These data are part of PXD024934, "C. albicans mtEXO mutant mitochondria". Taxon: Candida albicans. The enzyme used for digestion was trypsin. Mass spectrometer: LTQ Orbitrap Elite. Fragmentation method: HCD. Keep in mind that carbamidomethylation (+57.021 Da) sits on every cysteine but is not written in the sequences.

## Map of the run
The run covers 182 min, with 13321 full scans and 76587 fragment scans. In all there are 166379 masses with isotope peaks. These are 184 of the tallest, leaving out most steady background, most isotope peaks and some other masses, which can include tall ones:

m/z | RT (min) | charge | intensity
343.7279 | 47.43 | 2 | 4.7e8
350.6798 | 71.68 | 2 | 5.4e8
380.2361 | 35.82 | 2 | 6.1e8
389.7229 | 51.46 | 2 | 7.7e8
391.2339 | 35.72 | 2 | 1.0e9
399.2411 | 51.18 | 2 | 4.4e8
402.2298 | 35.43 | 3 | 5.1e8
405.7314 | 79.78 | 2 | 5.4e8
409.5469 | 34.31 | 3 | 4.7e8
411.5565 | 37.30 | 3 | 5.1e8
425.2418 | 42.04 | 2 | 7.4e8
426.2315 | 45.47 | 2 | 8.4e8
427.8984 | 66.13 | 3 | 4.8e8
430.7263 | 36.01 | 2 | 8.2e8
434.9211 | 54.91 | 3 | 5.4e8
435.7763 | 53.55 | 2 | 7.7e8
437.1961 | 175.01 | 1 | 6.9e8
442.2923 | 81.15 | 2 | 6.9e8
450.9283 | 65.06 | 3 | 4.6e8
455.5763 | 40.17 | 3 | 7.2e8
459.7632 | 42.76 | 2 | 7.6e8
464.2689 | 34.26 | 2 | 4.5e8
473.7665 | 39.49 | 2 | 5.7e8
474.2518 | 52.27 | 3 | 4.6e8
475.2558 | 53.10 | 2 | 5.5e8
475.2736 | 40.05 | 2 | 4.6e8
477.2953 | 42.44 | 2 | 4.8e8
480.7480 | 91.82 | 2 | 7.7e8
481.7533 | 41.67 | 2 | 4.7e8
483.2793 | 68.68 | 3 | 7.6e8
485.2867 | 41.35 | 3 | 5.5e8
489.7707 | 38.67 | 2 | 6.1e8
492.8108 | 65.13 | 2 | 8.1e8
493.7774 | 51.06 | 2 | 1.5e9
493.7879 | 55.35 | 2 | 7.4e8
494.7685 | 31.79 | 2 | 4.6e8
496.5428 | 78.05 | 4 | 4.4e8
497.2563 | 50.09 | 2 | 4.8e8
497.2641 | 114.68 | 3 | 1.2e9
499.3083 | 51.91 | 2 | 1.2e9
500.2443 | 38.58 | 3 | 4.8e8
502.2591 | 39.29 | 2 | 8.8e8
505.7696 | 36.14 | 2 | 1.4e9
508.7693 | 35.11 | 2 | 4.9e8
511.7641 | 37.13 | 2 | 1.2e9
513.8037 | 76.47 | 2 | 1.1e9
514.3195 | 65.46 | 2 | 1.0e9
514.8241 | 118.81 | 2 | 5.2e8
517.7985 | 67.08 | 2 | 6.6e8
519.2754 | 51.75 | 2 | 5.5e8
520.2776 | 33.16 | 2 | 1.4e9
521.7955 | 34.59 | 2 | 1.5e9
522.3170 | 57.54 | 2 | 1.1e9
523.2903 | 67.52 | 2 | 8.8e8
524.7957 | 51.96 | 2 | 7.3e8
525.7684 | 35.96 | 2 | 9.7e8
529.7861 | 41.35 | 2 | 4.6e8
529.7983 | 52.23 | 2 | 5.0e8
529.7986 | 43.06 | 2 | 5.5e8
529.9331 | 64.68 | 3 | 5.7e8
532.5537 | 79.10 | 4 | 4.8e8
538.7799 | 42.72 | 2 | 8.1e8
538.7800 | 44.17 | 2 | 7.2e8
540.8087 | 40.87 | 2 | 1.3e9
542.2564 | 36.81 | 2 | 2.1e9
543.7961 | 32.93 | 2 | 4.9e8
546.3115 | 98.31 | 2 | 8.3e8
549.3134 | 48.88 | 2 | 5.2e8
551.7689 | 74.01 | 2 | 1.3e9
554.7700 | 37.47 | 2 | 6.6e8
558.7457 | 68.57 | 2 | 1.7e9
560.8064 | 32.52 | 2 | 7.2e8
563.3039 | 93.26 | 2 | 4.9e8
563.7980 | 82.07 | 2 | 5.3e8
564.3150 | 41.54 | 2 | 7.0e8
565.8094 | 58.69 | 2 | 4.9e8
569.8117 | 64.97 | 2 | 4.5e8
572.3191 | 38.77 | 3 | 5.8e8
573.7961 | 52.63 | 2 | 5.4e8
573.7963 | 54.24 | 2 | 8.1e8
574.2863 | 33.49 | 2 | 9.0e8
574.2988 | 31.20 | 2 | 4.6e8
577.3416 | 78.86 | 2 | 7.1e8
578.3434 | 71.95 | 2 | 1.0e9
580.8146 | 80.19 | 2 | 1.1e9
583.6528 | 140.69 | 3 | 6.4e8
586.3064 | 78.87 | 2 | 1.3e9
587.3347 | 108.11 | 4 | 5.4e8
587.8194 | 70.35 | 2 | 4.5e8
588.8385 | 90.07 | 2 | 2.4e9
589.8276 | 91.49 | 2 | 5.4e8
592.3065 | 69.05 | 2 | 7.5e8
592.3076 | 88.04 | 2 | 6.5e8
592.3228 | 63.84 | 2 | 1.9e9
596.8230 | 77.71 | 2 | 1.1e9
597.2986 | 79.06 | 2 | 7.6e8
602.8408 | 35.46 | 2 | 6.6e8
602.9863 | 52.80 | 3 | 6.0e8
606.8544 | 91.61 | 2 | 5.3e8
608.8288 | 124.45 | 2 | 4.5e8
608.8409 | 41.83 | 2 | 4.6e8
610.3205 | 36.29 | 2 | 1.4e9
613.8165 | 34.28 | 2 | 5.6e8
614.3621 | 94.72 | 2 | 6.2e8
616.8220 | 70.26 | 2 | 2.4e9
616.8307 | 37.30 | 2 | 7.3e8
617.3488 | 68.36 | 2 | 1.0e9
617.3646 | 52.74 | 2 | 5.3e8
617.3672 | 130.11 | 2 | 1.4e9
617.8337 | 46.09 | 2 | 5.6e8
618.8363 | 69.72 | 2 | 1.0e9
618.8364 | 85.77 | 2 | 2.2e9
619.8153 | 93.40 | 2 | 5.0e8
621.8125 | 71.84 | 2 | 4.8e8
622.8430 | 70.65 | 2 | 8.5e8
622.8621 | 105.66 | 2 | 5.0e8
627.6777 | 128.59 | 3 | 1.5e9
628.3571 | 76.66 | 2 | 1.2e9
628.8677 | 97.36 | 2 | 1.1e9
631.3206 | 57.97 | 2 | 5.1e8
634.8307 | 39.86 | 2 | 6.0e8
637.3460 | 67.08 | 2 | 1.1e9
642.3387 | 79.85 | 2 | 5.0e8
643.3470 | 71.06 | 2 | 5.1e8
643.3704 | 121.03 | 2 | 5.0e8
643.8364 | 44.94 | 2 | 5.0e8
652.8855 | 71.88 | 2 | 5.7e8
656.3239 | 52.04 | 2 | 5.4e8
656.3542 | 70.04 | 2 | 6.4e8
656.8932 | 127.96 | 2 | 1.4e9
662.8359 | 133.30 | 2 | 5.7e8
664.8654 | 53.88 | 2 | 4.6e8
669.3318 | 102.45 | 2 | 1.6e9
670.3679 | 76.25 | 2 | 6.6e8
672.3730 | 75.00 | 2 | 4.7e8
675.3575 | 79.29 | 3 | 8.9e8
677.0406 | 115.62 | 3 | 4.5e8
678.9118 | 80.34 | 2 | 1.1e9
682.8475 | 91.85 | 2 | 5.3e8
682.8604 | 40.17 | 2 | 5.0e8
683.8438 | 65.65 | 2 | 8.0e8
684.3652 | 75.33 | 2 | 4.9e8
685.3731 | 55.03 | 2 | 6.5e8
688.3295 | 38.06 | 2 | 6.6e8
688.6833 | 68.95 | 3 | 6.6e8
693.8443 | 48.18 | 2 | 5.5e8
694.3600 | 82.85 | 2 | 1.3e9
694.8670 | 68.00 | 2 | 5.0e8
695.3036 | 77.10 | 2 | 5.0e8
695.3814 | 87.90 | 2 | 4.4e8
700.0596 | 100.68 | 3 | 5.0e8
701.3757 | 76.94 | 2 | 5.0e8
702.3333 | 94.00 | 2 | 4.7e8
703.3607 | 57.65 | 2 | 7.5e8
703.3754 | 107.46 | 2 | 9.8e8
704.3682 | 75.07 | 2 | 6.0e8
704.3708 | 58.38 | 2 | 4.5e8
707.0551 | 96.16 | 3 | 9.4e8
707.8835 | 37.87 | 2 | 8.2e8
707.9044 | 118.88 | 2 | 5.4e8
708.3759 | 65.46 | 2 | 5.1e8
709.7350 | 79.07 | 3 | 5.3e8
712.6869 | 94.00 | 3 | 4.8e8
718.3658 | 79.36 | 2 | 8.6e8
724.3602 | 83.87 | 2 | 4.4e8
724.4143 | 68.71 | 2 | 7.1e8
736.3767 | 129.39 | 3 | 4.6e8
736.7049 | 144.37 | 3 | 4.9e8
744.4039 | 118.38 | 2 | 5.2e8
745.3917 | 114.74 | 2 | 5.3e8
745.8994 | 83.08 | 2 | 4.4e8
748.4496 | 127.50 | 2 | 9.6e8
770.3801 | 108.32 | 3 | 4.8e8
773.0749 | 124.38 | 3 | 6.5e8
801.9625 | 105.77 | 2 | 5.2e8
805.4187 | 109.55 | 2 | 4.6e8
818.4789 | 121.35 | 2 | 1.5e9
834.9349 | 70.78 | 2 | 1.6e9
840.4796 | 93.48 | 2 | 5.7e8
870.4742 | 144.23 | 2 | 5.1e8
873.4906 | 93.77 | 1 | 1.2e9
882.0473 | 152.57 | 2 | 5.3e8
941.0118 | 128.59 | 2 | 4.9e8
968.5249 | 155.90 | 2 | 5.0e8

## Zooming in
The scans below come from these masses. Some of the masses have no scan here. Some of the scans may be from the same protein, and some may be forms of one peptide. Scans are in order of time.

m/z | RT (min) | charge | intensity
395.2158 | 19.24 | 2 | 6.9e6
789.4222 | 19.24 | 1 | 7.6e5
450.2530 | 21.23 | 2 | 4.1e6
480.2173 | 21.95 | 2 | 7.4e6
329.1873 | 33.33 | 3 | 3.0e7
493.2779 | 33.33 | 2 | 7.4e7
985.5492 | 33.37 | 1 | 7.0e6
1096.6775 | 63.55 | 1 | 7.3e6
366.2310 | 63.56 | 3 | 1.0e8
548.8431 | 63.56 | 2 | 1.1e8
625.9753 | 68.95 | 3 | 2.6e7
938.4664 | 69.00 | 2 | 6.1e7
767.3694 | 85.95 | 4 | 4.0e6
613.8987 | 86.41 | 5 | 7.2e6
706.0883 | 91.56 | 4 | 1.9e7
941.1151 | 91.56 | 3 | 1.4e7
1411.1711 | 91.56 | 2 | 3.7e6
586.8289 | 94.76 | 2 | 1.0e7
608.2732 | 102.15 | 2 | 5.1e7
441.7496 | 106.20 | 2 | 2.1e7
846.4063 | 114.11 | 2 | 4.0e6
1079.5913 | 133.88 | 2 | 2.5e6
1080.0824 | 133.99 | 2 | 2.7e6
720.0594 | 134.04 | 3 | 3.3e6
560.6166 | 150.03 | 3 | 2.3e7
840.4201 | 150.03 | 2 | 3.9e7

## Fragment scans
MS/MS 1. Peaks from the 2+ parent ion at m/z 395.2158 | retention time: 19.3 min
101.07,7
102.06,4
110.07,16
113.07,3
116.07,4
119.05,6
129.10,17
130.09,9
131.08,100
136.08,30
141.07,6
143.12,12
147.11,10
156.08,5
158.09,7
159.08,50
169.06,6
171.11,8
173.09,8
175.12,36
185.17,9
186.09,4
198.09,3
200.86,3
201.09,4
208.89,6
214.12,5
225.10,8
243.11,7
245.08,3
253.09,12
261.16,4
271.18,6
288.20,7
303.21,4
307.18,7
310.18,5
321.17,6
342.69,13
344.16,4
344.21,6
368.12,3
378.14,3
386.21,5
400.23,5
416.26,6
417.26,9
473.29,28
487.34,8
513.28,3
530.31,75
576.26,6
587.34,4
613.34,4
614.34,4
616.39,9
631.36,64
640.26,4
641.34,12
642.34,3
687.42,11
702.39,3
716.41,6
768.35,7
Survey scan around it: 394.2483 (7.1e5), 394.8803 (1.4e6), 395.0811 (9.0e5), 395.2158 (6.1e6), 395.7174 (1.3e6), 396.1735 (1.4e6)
Peak annotations: 175.12: y1, 288.20: y2, 473.29: y4, 530.31: y5, 631.36: y6, 702.39: y7, 159.08: b2, 158.09: y1-NH3, 271.18: y2-NH3, 513.28: y5-NH3, 613.34: y6-H2O, 307.18: y6-H2O 2+, 342.69: y7-H2O 2+, 141.07: b2-H2O, 131.08: a2, 386.21: parent-H2O 2+, 173.09: AT internal, 186.09: GQ internal, 243.11: GGQ internal, 344.16: TGGQ internal, 101.07: imm. Q
Top candidate: SATGGQLR (0.99)

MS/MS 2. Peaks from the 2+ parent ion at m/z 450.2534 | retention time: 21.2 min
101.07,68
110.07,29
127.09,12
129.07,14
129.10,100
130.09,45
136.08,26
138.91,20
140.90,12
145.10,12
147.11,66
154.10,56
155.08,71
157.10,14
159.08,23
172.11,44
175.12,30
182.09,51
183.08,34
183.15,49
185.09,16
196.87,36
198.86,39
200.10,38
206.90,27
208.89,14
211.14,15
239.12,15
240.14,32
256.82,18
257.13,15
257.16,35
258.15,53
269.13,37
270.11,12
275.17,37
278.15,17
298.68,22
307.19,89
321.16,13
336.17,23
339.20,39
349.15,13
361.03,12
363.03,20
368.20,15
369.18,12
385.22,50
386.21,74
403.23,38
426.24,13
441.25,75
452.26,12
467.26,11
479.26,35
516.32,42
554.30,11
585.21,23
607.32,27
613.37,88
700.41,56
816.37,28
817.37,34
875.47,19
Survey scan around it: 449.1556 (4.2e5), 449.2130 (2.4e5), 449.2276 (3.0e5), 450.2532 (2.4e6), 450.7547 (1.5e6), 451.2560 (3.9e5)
Peak annotations: 147.11: y1, 275.17: y2, 403.23: y3, 516.32: y4, 613.37: y5, 307.19: y5 2+, 700.41: y6, 200.10: b2, 129.10: y1-H2O, 130.09: y1-NH3, 257.16: y2-H2O, 258.15: y2-NH3, 385.22: y3-H2O, 386.21: y3-NH3, 298.68: y5-NH3 2+, 182.09: b2-H2O, 183.08: b2-NH3, 269.13: b3-H2O, 270.11: b3-NH3, 479.26: b5-H2O, 607.32: b6-H2O, 101.07: a1, 172.11: a2, 441.25: parent-H2O 2+, 157.10: SP-CO internal, 159.08: AS internal, 183.15: PI-CO internal, 185.09: SP internal, 211.14: PI internal, 257.13: QQ internal, 339.20: PIQ internal, 426.24: SPIQ internal, 467.26: PIQQ internal
Top candidate: QASPIQQK (0.99)

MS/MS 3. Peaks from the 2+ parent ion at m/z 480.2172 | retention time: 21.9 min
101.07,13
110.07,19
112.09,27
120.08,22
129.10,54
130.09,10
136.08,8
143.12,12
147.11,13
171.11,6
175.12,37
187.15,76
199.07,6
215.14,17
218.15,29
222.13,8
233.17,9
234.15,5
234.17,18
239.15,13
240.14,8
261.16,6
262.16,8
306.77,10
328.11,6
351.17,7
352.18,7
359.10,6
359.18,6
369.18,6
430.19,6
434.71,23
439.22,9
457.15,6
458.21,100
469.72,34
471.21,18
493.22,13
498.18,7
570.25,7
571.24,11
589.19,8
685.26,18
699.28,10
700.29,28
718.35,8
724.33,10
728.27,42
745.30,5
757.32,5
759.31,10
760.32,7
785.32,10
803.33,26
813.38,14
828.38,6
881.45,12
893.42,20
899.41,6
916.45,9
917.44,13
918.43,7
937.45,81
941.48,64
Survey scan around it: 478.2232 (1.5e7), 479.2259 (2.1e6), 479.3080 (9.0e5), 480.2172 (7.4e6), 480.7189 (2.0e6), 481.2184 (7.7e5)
Peak annotations: no assignments
Top candidate: unidentified

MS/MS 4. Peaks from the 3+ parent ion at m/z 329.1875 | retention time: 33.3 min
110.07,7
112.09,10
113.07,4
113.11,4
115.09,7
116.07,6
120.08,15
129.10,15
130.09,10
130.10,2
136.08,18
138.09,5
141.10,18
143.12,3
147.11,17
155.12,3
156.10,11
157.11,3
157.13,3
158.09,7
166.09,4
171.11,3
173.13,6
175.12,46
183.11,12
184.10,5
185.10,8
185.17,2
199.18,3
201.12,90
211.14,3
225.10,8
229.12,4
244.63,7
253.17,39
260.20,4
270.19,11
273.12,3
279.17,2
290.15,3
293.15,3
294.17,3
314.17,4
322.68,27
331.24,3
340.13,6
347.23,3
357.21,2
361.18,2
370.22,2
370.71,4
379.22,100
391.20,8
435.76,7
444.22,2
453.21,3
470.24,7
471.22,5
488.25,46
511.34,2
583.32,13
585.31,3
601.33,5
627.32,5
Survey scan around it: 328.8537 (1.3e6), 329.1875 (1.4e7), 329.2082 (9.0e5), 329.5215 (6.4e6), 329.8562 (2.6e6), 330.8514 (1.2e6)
Peak annotations: 175.12: y1, 290.15: y2, 391.20: y3, 488.25: y4, 244.63: y4 2+, 322.68: y5 2+, 379.22: y6 2+, 435.76: y7 2+, 229.12: b2, 157.11: y1-H2O, 158.09: y1-NH3, 273.12: y2-NH3, 470.24: y4-H2O, 471.22: y4-NH3, 627.32: y5-NH3, 314.17: y5-NH3 2+, 370.22: y6-H2O 2+, 370.71: y6-NH3 2+, 201.12: a2, 270.19: IR internal, 112.09: imm. R-NH3
Top candidate: DLIRPTDR (0.99)

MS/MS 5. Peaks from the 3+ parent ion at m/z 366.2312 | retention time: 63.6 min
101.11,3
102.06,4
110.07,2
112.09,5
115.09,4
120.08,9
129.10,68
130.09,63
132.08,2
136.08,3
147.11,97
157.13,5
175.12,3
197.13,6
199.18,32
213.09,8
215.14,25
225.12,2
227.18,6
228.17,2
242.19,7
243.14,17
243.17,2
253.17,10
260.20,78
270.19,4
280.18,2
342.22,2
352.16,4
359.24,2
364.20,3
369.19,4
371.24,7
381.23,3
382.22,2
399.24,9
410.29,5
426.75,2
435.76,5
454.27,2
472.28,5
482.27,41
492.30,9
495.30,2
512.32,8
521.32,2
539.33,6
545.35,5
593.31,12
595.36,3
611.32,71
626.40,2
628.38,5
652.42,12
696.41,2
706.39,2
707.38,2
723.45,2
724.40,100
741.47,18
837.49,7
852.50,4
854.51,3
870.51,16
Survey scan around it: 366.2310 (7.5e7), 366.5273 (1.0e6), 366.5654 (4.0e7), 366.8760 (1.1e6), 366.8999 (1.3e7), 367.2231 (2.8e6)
Peak annotations: 147.11: y1, 260.20: y2, 472.28: y4, 628.38: y5, 741.47: y6, 371.24: y6 2+, 870.51: y7, 435.76: y7 2+, 492.30: y8 2+, 227.18: b2, 837.49: b7, 129.10: y1-H2O, 130.09: y1-NH3, 242.19: y2-H2O, 243.17: y2-NH3, 454.27: y4-H2O, 852.50: y7-H2O, 426.75: y7-H2O 2+, 199.18: a2, 213.09: PD internal, 215.14: LE-CO internal, 225.12: LE-H2O internal, 243.14: LE internal, 270.19: IR internal, 369.19: RPD internal, 381.23: EIR-H2O internal, 399.24: EIR internal, 482.27: IRPD internal, 512.32: LEIR internal, 101.11: imm. K, 102.06: imm. E, 112.09: imm. R-NH3
Top candidate: ILEIRPDIK (0.99)

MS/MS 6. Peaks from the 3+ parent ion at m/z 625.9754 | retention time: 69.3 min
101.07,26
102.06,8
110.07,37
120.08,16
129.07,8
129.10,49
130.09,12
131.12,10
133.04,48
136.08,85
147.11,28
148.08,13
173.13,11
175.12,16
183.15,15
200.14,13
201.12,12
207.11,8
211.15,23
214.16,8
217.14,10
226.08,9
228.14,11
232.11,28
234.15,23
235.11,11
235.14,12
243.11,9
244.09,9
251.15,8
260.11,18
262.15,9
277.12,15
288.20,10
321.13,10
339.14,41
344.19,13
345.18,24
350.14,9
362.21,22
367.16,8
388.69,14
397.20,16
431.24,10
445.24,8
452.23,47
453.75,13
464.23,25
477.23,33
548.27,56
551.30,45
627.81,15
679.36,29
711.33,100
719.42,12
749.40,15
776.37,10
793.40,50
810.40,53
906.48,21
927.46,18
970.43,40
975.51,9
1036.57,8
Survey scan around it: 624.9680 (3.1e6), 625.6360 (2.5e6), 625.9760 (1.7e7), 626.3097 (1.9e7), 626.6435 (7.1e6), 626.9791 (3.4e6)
Peak annotations: 147.11: y1, 234.15: y2, 362.21: y3, 477.23: y4, 548.27: y5, 711.33: y6, 810.40: y7, 970.43: y8, 339.14: b3, 452.23: b4, 551.30: b5, 679.36: b6, 793.40: b7, 397.20: b7 2+, 906.48: b8, 453.75: b8 2+, 129.10: y1-H2O, 130.09: y1-NH3, 344.19: y3-H2O, 345.18: y3-NH3, 321.13: b3-H2O, 776.37: b7-NH3, 388.69: b7-NH3 2+, 445.24: b8-NH3 2+, 200.14: VQ-CO internal, 207.11: YA-CO internal, 228.14: VQ internal, 232.11: CV-CO internal, 235.11: YA internal, 243.11: QN internal, 244.09: DQ internal, 251.15: HL internal, 260.11: CV internal, 350.14: YAD internal, 101.07: imm. Q, 110.07: imm. H, 133.04: imm. C(cam), 136.08: imm. Y
Top candidate: SNHLVQNLCVYADQSK (0.99)

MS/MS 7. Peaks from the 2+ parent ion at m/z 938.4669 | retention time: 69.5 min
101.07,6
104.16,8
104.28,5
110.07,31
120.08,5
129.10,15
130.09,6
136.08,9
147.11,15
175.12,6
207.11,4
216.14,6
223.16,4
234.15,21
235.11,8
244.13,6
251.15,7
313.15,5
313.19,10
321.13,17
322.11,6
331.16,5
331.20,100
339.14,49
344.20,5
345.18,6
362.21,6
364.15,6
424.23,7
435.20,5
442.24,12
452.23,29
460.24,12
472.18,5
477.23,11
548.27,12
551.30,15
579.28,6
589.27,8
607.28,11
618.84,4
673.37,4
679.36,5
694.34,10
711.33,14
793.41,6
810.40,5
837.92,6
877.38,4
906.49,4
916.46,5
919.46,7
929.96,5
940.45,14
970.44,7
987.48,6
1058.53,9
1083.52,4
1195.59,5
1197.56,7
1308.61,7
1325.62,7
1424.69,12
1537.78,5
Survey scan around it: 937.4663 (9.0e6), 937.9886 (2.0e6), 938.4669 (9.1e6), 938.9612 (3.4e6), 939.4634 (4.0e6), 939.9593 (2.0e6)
Same neutral mass as scan 6, in a different charge state and at about the same time. Recurring here: that scan's y1, y2, y3, y4, y5, y6, y7 and y8.
Peak annotations: 147.11: y1, 234.15: y2, 362.21: y3, 477.23: y4, 548.27: y5, 711.33: y6, 810.40: y7, 970.44: y8, 1083.52: y9, 1197.56: y10, 1325.62: y11, 1424.69: y12, 1537.78: y13, 837.92: y14 2+, 339.14: b3, 452.23: b4, 551.30: b5, 679.36: b6, 793.41: b7, 906.49: b8, 129.10: y1-H2O, 130.09: y1-NH3, 216.14: y2-H2O, 344.20: y3-H2O, 345.18: y3-NH3, 1308.61: y11-NH3, 321.13: b3-H2O, 435.20: b4-NH3, 424.23: a4, 929.96: parent-NH3 2+, 207.11: YA-CO internal, 223.16: HL-CO internal, 235.11: YA internal, 251.15: HL internal, 101.07: imm. Q, 110.07: imm. H, 136.08: imm. Y
Top candidate: SNHLVQNLCVYADQSK (0.90)
Probably co-isolated: YPNQQEHLAHNIAVHAAGADAAIQDR [z=3] - 175.12: y1, 673.37: y6, 916.46: y9, 1058.53: y11, 1195.59: y12

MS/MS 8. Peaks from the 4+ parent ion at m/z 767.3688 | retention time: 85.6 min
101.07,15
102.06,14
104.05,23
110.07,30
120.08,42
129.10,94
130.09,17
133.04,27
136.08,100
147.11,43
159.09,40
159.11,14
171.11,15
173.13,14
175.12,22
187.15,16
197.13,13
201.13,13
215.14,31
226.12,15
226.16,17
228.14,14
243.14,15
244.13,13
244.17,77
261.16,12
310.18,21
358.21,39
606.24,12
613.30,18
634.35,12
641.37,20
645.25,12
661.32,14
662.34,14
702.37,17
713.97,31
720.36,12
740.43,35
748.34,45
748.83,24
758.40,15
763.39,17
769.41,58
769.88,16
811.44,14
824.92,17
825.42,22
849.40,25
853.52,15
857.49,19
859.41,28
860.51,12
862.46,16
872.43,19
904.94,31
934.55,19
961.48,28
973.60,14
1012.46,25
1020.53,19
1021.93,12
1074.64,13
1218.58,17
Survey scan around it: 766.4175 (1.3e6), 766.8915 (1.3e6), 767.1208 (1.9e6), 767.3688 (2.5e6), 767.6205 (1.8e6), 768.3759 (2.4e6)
Peak annotations: 147.11: y1, 244.17: y2, 661.32: y7, 849.40: y9, 1012.46: y10, 244.13: b2, 872.43: b7, 662.34: b11 2+, 824.92: b14 2+, 904.94: b15 2+, 961.48: b16 2+, 129.10: y1-H2O, 130.09: y1-NH3, 226.16: y2-H2O, 226.12: b2-H2O, 101.07: imm. Q, 102.06: imm. E, 104.05: imm. M, 110.07: imm. H, 133.04: imm. C(cam), 136.08: imm. Y, 825.42: b14 2+ iso1
Top candidate: DKQSLHYPKPEDPICIMYTSGSTGDPK with an M+2 precursor (0.90)

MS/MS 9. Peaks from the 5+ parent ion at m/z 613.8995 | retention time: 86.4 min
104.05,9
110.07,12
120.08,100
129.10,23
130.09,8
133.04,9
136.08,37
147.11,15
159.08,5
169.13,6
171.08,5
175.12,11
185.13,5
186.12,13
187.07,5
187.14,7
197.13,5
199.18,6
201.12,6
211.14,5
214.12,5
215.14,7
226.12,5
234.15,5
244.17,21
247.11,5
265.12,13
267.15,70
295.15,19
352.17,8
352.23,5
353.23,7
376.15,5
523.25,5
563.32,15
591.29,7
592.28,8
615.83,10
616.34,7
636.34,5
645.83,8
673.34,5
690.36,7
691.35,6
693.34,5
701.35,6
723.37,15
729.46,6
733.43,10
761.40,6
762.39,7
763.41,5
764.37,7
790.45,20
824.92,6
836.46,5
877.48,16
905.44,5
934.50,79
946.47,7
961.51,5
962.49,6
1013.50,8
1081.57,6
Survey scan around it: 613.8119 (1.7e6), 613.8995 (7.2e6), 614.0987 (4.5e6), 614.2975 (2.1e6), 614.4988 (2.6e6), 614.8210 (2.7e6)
Peak annotations: 147.11: y1, 244.17: y2, 824.92: b14 2+, 129.10: y1-H2O, 130.09: y1-NH3, 226.12: b2-H2O, 691.35: b6-H2O, 104.05: imm. M, 110.07: imm. H, 133.04: imm. C(cam), 136.08: imm. Y
Top candidate: DKQSLHYPKPEDPICIMYTSGSTGDPK with an M+1 precursor (0.55); alternatively another sequence or form (0.45)

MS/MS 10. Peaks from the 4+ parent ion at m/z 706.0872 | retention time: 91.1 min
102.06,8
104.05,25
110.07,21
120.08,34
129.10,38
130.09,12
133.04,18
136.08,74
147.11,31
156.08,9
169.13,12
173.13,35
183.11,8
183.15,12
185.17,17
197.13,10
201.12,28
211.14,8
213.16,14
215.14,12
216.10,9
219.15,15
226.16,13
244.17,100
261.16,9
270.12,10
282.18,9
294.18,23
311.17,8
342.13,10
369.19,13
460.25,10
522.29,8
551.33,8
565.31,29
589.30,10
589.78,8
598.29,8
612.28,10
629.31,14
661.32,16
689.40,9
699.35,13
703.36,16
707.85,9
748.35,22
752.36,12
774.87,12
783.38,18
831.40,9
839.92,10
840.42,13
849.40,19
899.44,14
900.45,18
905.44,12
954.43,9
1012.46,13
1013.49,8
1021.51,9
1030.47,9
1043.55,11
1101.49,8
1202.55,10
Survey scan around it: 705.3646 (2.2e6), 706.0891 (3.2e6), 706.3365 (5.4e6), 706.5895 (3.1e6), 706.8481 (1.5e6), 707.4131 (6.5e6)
Peak annotations: 147.11: y1, 244.17: y2, 661.32: y7, 748.35: y8, 849.40: y9, 1012.46: y10, 216.10: b2, 629.31: b5, 598.29: b10 2+, 703.36: b12 2+, 783.38: b13 2+, 839.92: b14 2+, 905.44: b15 2+, 129.10: y1-H2O, 130.09: y1-NH3, 226.16: y2-H2O, 311.17: b3-H2O, 612.28: b5-NH3, 589.30: b10-H2O 2+, 589.78: b10-NH3 2+, 774.87: b13-NH3 2+, 831.40: b14-NH3 2+, 173.13: SL-CO internal, 183.11: SL-H2O internal, 183.15: PI-CO internal, 201.12: SL internal, 211.14: PI internal, 342.13: PED internal, 102.06: imm. E, 104.05: imm. M, 110.07: imm. H, 133.04: imm. C(cam), 136.08: imm. Y, 840.42: b14 2+ iso1
Top candidate: QSLHYPKPEDPICIMYTSGSTGDPK (0.99)

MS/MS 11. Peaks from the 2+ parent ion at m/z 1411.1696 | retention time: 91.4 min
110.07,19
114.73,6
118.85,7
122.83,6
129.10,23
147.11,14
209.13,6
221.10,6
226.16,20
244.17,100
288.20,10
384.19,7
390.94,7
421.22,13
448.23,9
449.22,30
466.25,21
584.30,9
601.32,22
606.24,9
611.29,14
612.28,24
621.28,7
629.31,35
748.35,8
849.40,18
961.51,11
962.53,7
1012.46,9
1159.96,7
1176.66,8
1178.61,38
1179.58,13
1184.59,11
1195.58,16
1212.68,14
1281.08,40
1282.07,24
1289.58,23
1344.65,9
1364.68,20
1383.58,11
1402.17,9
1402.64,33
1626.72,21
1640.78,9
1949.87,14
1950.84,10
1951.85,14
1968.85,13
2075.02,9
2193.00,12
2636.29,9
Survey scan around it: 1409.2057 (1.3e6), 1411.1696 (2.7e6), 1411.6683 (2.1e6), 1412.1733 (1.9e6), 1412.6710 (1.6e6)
Same neutral mass as scan 10, at another charge and at about the same time. The peaks in common include scan 10's b5, y1, y2, y8, y9 and y10.
Peak annotations: 147.11: y1, 244.17: y2, 748.35: y8, 849.40: y9, 1012.46: y10, 2193.00: y20, 466.25: b4, 629.31: b5, 1195.58: b10, 1289.58: b23 2+, 129.10: y1-H2O, 226.16: y2-H2O, 1949.87: y18-H2O, 1950.84: y18-NH3, 448.23: b4-H2O, 449.22: b4-NH3, 611.29: b5-H2O, 612.28: b5-NH3, 1281.08: b23-NH3 2+, 1402.17: parent-H2O 2+, 1402.64: parent-NH3 2+, 110.07: imm. H, 1951.85: y18-NH3 iso1
Top candidate: QSLHYPKPEDPICIMYTSGSTGDPK (0.90)

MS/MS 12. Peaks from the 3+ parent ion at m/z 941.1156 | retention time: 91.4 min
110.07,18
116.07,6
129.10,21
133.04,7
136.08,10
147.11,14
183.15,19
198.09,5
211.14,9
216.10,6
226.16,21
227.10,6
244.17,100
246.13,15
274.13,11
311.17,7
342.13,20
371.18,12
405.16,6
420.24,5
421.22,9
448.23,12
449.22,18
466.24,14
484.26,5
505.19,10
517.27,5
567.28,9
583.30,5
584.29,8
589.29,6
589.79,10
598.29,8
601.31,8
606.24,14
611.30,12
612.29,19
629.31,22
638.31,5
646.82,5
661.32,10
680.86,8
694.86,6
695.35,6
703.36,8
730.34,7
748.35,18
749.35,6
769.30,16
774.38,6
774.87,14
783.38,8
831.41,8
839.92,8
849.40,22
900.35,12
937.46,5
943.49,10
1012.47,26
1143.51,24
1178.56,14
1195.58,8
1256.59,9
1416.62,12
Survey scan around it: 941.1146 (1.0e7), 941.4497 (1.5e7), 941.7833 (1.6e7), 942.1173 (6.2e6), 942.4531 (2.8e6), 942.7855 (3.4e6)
Same neutral mass as scan 11, at another charge and at about the same time. Shared peaks include scan 11's b4, b5, b10, y1, y2, y8, y9 and y10.
Peak annotations: 147.11: y1, 244.17: y2, 517.27: y5, 661.32: y7, 748.35: y8, 849.40: y9, 1012.47: y10, 1143.51: y11, 1256.59: y12, 1416.62: y13, 1178.56: y21 2+, 216.10: b2, 466.24: b4, 629.31: b5, 1195.58: b10, 598.29: b10 2+, 646.82: b11 2+, 703.36: b12 2+, 783.38: b13 2+, 839.92: b14 2+, 129.10: y1-H2O, 226.16: y2-H2O, 730.34: y8-H2O, 198.09: b2-H2O, 311.17: b3-H2O, 448.23: b4-H2O, 449.22: b4-NH3, 611.30: b5-H2O, 612.29: b5-NH3, 589.29: b10-H2O 2+, 589.79: b10-NH3 2+, 638.31: b11-NH3 2+, 694.86: b12-NH3 2+, 774.38: b13-H2O 2+, 774.87: b13-NH3 2+, 831.41: b14-NH3 2+, 601.31: a5, 183.15: PI-CO internal, 211.14: PI internal, 227.10: PE internal, 246.13: IC-CO internal, 274.13: IC internal, 342.13: PED internal, 371.18: PIC internal, 405.16: CIM internal, 484.26: PICI internal, 567.28: PKPED internal, 110.07: imm. H, 133.04: imm. C(cam), 136.08: imm. Y, 695.35: b12-NH3 2+ iso1
Top candidate: QSLHYPKPEDPICIMYTSGSTGDPK (0.99)

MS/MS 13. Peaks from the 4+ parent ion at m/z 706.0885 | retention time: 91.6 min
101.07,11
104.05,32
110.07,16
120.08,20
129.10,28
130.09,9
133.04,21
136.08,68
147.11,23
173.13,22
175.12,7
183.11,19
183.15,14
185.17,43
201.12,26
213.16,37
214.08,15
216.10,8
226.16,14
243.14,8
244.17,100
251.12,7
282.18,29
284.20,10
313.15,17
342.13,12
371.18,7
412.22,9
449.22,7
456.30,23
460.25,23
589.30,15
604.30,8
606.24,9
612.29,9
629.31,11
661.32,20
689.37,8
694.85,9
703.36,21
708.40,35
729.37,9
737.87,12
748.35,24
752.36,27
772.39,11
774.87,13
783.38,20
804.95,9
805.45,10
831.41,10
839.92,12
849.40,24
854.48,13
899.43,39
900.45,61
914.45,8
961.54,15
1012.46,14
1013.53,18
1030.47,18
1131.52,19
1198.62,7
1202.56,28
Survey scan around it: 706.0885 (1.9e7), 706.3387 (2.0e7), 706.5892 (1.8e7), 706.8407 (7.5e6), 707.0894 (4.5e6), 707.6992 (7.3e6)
Same neutral mass as scan 12, in a different charge state and at about the same time. Recurring here: scan 12's b13 2+, b14 2+, y1, y2, y7, y8, y9 and y10.
Peak annotations: 147.11: y1, 244.17: y2, 604.30: y6, 661.32: y7, 748.35: y8, 849.40: y9, 1012.46: y10, 216.10: b2, 629.31: b5, 703.36: b12 2+, 783.38: b13 2+, 839.92: b14 2+, 129.10: y1-H2O, 130.09: y1-NH3, 226.16: y2-H2O, 449.22: b4-NH3, 612.29: b5-NH3, 694.85: b12-NH3 2+, 774.87: b13-NH3 2+, 831.41: b14-NH3 2+, 101.07: a1, 342.13: PED internal, 371.18: PIC internal, 104.05: imm. M, 110.07: imm. H, 133.04: imm. C(cam), 136.08: imm. Y
Top candidate: QSLHYPKPEDPICIMYTSGSTGDPK (0.99)

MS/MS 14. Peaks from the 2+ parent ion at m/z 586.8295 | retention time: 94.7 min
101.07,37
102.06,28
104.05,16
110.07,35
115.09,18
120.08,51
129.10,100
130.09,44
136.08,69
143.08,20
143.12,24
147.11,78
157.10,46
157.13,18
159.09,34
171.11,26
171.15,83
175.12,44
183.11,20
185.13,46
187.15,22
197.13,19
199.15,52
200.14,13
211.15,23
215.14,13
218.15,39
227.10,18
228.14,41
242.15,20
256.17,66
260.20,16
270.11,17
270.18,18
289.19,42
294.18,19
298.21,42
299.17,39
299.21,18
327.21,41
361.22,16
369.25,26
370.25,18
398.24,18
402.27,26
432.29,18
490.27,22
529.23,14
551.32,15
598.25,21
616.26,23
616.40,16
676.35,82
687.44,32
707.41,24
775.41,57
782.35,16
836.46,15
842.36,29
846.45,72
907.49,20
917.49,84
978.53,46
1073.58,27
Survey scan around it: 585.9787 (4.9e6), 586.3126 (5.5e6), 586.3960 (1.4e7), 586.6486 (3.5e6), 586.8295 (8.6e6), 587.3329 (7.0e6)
Peak annotations: 175.12: y1, 490.27: y4, 676.35: y5, 775.41: y6, 846.45: y7, 917.49: y8, 1073.58: y10, 157.10: b2, 256.17: b3, 327.21: b4, 398.24: b5, 129.10: a2, 299.21: a4, 370.25: a5, 228.14: GVA internal, 242.15: VAA internal, 299.17: GVAA internal, 102.06: imm. E, 159.09: imm. W
Top candidate: VGVAAVWESVR (0.99)

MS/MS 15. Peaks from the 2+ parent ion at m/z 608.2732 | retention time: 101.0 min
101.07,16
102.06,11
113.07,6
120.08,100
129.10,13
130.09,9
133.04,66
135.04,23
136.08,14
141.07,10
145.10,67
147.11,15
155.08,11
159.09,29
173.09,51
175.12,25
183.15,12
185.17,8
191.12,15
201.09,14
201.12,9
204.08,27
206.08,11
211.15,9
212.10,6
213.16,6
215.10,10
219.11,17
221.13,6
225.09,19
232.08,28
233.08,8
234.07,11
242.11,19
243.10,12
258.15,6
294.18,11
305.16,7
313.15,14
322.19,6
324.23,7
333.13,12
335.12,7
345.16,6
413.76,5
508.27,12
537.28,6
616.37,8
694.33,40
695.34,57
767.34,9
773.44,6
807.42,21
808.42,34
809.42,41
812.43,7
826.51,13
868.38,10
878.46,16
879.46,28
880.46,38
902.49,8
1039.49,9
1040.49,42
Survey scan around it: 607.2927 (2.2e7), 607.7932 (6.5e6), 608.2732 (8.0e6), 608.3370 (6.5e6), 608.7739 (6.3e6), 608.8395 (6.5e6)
Peak annotations: 147.11: y1, 294.18: y2, 537.28: y4, 767.34: y6, 868.38: y7, 201.09: b2, 129.10: y1-H2O, 130.09: y1-NH3, 102.06: a1, 173.09: a2, 120.08: imm. F, 159.09: imm. W
Top candidate: EAFTDDGWFK (0.99)

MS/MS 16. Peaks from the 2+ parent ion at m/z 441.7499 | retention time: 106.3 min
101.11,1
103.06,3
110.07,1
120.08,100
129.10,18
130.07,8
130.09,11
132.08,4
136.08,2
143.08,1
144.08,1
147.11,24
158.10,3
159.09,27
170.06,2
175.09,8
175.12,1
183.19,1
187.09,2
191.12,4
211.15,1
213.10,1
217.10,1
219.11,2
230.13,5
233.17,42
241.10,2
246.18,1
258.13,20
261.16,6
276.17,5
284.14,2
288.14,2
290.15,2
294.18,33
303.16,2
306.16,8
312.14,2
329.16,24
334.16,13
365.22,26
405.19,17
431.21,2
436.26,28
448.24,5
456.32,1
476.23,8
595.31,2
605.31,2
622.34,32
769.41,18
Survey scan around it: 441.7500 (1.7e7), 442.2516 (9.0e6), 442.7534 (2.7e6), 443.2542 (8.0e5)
Peak annotations: 147.11: y1, 294.18: y2, 365.22: y3, 436.26: y4, 622.34: y5, 769.41: y6, 261.16: b2, 129.10: y1-H2O, 130.09: y1-NH3, 276.17: y2-H2O, 605.31: y5-NH3, 303.16: y5-NH3 2+, 233.17: a2, 143.08: AA internal, 191.12: AF-CO internal, 219.11: AF internal, 230.13: WA-CO internal, 258.13: WA internal, 290.15: AAF internal, 306.16: FW-CO internal, 329.16: WAA internal, 334.16: FW internal, 405.19: FWA internal, 476.23: FWAA internal, 101.11: imm. K, 120.08: imm. F, 159.09: imm. W
Top candidate: IFWAAFK (0.99)

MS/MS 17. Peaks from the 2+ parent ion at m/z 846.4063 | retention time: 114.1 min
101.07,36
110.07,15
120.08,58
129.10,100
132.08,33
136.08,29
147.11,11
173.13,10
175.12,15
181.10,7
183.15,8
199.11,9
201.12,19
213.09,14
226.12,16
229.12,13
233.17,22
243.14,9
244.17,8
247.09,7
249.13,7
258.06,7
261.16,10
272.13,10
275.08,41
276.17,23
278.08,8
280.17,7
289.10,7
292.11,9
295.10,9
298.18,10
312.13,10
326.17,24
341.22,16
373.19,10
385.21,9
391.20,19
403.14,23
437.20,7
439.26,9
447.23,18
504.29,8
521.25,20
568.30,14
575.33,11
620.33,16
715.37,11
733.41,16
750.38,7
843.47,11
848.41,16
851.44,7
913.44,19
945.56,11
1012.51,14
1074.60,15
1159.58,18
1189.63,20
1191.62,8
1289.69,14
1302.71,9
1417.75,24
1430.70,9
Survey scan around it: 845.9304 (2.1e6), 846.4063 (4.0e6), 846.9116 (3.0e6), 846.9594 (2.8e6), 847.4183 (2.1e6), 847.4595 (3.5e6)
Peak annotations: 249.13: y2, 447.23: y4, 575.33: y5, 851.44: y7, 1289.69: y11, 1417.75: y12, 275.08: b2, 403.14: b3, 258.06: b2-NH3, 247.09: a2, 280.17: PTV-H2O internal, 298.18: PTV internal, 326.17: PDL internal, 439.26: PDLI internal, 568.30: PDLIE internal, 715.37: PDLIEF internal, 101.07: imm. Q, 120.08: imm. F
Top candidate: NCQPDLIEFKPTVM (0.65); alternatively another sequence or form (0.35)

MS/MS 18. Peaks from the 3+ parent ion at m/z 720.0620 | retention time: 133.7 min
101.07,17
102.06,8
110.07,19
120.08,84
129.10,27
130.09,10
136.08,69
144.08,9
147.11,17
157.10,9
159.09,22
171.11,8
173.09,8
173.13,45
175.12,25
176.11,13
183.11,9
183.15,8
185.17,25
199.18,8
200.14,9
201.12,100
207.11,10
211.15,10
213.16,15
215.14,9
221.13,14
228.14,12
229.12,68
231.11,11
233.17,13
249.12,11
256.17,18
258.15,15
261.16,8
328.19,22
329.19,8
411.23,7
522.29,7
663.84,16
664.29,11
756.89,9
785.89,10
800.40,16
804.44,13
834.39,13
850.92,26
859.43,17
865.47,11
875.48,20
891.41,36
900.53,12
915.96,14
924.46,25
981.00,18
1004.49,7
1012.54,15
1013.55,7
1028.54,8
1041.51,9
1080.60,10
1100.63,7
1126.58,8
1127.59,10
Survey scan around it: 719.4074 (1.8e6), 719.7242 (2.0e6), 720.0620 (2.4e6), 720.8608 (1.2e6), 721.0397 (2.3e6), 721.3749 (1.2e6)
Peak annotations: 175.12: y1, 664.29: y6, 834.39: y8, 891.41: y9, 1004.49: y10, 157.10: b2, 256.17: b3, 129.10: a2
Top candidate: GVVITNSNIIAAIGGISCNAGR with an M+1 precursor (0.80); alternatively another sequence or form (0.20)

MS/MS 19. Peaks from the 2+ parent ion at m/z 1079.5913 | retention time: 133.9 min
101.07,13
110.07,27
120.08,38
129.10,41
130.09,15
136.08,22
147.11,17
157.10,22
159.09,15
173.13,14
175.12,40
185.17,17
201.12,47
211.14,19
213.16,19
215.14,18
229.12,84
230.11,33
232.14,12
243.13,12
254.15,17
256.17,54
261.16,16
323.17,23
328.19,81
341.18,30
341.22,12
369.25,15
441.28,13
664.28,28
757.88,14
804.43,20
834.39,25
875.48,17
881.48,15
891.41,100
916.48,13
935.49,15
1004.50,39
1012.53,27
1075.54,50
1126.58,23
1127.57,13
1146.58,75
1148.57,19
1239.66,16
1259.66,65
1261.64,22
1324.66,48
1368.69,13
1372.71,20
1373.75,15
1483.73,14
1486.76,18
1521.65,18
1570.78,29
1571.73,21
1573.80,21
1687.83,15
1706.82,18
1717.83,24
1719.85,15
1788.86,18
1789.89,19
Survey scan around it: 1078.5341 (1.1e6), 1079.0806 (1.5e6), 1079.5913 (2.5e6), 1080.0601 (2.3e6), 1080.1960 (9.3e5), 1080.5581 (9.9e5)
Peak annotations: 175.12: y1, 232.14: y2, 664.28: y6, 834.39: y8, 891.41: y9, 1004.50: y10, 1075.54: y11, 1146.58: y12, 1259.66: y13, 1573.80: y16, 157.10: b2, 256.17: b3, 369.25: b4, 881.48: b9-NH3, 129.10: a2, 341.22: NII internal
Top candidate: GVVITNSNIIAAIGGISCNAGR with an M+1 precursor (0.65); alternatively GVVITN(+0.98)SNIIAAIGGISCNAGR (0.25)
A deamidated peptide is hard to tell from a heavier isotope of the unmodified one.

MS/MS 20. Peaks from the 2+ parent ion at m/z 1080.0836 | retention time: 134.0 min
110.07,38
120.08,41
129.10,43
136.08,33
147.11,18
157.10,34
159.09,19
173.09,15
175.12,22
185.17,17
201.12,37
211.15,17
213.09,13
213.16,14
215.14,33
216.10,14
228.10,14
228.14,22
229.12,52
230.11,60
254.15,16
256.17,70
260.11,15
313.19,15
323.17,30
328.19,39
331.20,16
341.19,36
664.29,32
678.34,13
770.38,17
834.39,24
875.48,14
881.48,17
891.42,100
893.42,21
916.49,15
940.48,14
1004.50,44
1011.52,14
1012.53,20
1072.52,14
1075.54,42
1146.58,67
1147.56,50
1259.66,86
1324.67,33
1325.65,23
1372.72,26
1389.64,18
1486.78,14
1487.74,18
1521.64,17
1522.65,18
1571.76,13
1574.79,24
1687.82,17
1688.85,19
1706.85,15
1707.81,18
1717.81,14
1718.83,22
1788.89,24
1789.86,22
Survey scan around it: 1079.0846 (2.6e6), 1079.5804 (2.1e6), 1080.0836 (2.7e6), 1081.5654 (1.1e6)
Peak annotations: 175.12: y1, 664.29: y6, 834.39: y8, 891.42: y9, 1004.50: y10, 1075.54: y11, 1146.58: y12, 1259.66: y13, 1486.78: y15, 1788.89: y18, 157.10: b2, 256.17: b3, 881.48: b9-NH3, 129.10: a2, 228.14: IGG internal, 313.19: AAIG internal
Top candidate: GVVITNSNIIAAIGGISCNAGR with an M+2 precursor (0.90); alternatively GVVITN(+0.98)SNIIAAIGGISCNAGR with an M+1 precursor (0.05)
A deamidated peptide is hard to tell from a heavier isotope of the unmodified one.

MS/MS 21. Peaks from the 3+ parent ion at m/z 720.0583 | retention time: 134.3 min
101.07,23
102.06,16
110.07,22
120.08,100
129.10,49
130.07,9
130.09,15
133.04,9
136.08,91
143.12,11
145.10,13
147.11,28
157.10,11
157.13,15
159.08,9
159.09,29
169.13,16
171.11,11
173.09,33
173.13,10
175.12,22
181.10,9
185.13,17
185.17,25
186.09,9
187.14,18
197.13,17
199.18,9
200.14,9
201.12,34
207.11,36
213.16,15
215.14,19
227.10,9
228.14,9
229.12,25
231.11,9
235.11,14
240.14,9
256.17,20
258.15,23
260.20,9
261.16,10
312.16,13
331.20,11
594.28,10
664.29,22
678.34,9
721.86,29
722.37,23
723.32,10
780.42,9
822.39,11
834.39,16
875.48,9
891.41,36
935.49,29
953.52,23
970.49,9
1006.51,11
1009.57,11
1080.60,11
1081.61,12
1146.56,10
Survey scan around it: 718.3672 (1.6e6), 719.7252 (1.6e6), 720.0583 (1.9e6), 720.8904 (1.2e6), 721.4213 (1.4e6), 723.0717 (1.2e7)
Peak annotations: 175.12: y1, 664.29: y6, 834.39: y8, 891.41: y9, 157.10: b2, 256.17: b3, 129.10: a2, 133.04: imm. C(cam)
Top candidate: GVVITNSNIIAAIGGISCNAGR with an M+1 precursor (0.90)

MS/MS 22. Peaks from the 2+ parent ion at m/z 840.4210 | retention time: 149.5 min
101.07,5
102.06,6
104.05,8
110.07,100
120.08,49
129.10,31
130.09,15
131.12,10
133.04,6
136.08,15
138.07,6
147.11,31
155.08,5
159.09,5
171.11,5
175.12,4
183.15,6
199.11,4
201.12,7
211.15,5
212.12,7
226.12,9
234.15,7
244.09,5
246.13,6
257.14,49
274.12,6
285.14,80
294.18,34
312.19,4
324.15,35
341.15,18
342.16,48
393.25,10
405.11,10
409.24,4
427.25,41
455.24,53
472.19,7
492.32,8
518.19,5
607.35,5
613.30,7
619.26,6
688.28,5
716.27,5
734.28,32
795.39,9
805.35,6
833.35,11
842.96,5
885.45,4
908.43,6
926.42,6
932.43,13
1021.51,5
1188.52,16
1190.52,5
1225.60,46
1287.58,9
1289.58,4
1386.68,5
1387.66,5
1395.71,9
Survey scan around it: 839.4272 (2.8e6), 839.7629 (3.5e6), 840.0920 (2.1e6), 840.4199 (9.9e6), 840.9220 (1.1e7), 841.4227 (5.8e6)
Peak annotations: 147.11: y1, 294.18: y2, 393.25: y3, 492.32: y4, 607.35: y5, 885.45: y7, 1225.60: y11, 613.30: y11 2+, 1395.71: y13, 285.14: b2, 342.16: b3, 455.24: b4, 795.39: b8, 926.42: b9, 1188.52: b11, 1287.58: b12, 129.10: y1-H2O, 130.09: y1-NH3, 324.15: b3-H2O, 257.14: a2, 427.25: a4, 155.08: PG internal, 171.11: GI internal, 183.15: IP-CO internal, 211.15: IP internal, 226.12: PGA internal, 244.09: GAD internal, 341.15: PGAD internal, 472.19: PGADM internal, 619.26: PGADMF internal, 104.05: imm. M, 110.07: imm. H, 120.08: imm. F
Top candidate: HFGIPGADMFDVVFK (0.99)

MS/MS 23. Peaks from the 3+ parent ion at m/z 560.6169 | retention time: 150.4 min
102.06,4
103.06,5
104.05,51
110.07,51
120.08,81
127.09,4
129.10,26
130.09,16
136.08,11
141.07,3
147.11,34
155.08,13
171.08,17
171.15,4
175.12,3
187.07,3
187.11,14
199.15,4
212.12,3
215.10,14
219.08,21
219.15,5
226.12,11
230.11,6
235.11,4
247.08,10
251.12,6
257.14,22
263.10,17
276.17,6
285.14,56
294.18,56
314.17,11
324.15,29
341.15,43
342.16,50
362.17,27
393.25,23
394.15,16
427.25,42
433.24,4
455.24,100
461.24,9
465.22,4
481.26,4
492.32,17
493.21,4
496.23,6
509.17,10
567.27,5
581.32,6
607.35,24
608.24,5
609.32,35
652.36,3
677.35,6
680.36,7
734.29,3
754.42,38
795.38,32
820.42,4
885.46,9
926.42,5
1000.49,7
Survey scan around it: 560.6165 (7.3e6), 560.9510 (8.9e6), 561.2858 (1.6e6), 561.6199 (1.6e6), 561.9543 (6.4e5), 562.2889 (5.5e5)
The same neutral mass as scan 22, in a different charge state. Shared peaks include that scan's b8, b9, y1, y2, y3, y4, y5 and y7.
Peak annotations: 147.11: y1, 294.18: y2, 393.25: y3, 492.32: y4, 607.35: y5, 754.42: y6, 885.46: y7, 1000.49: y8, 285.14: b2, 342.16: b3, 455.24: b4, 609.32: b6, 680.36: b7, 795.38: b8, 926.42: b9, 129.10: y1-H2O, 130.09: y1-NH3, 276.17: y2-H2O, 324.15: b3-H2O, 257.14: a2, 427.25: a4, 581.32: a6, 652.36: a7, 127.09: PG-CO internal, 155.08: PG internal, 171.15: VV-CO internal, 187.07: AD internal, 187.11: DV-CO internal, 199.15: VV internal, 215.10: DV internal, 219.08: DM-CO internal, 226.12: PGA internal, 235.11: FD-CO internal, 247.08: DM internal, 263.10: FD internal, 314.17: DVV internal, 341.15: PGAD internal, 362.17: FDV internal, 394.15: DMF internal, 461.24: FDVV internal, 493.21: MFDV internal, 509.17: DMFD internal, 104.05: imm. M, 110.07: imm. H, 120.08: imm. F
Top candidate: HFGIPGADMFDVVFK (0.99)

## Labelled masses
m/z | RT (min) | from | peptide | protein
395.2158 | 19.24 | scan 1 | SATGGQLR | FAA4
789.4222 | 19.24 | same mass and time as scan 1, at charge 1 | SATGGQLR | FAA4
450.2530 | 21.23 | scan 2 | QASPIQQK | FAA4
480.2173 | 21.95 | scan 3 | unassigned | -
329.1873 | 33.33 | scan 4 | DLIRPTDR | FAA4
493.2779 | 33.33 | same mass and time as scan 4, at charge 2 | DLIRPTDR | FAA4
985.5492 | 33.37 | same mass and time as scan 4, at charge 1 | DLIRPTDR | FAA4
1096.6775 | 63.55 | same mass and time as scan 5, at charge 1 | ILEIRPDIK | FAA4
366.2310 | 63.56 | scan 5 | ILEIRPDIK | FAA4
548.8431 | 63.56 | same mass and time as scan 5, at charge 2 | ILEIRPDIK | FAA4
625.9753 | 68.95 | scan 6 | SNHLVQNLCVYADQSK | FAA4
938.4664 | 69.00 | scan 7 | SNHLVQNLCVYADQSK | FAA4
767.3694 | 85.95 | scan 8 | DKQSLHYPKPEDPICIMYTSGSTGDPK with an M+2 precursor | FAA4
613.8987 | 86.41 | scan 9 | DKQSLHYPKPEDPICIMYTSGSTGDPK with an M+1 precursor (uncertain) | FAA4, if the peptide is right
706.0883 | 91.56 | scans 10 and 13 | QSLHYPKPEDPICIMYTSGSTGDPK | FAA4
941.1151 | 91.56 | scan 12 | QSLHYPKPEDPICIMYTSGSTGDPK | FAA4
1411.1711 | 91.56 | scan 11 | QSLHYPKPEDPICIMYTSGSTGDPK | FAA4
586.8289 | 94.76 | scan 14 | VGVAAVWESVR | FAA4
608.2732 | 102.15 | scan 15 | EAFTDDGWFK | FAA4
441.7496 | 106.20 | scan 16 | IFWAAFK | FAA4
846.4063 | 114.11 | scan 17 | NCQPDLIEFKPTVM (uncertain) | FAA4, if the peptide is right
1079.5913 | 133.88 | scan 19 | GVVITNSNIIAAIGGISCNAGR with an M+1 precursor (uncertain) | FAA4
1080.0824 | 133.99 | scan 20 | GVVITNSNIIAAIGGISCNAGR with an M+2 precursor | FAA4
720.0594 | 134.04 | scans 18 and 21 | GVVITNSNIIAAIGGISCNAGR with an M+1 precursor | FAA4
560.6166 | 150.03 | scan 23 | HFGIPGADMFDVVFK | FAA4
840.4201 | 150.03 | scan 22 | HFGIPGADMFDVVFK | FAA4

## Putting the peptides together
- Scans 1, 2, 4, 5, 6, 7, 8, 10, 11, 12, 13, 14, 15, 16, 19, 20, 21, 22 and 23: 12 peptides of Long-chain fatty acid-CoA ligase (FAA4, A0A1D8PU56). These scans cover residues 226-234, 250-306, 361-371, 380-394, 401-415, 419-426, 524-533 and 575-590 of its 696 residues. Scans 9, 17 and 18 may belong here too.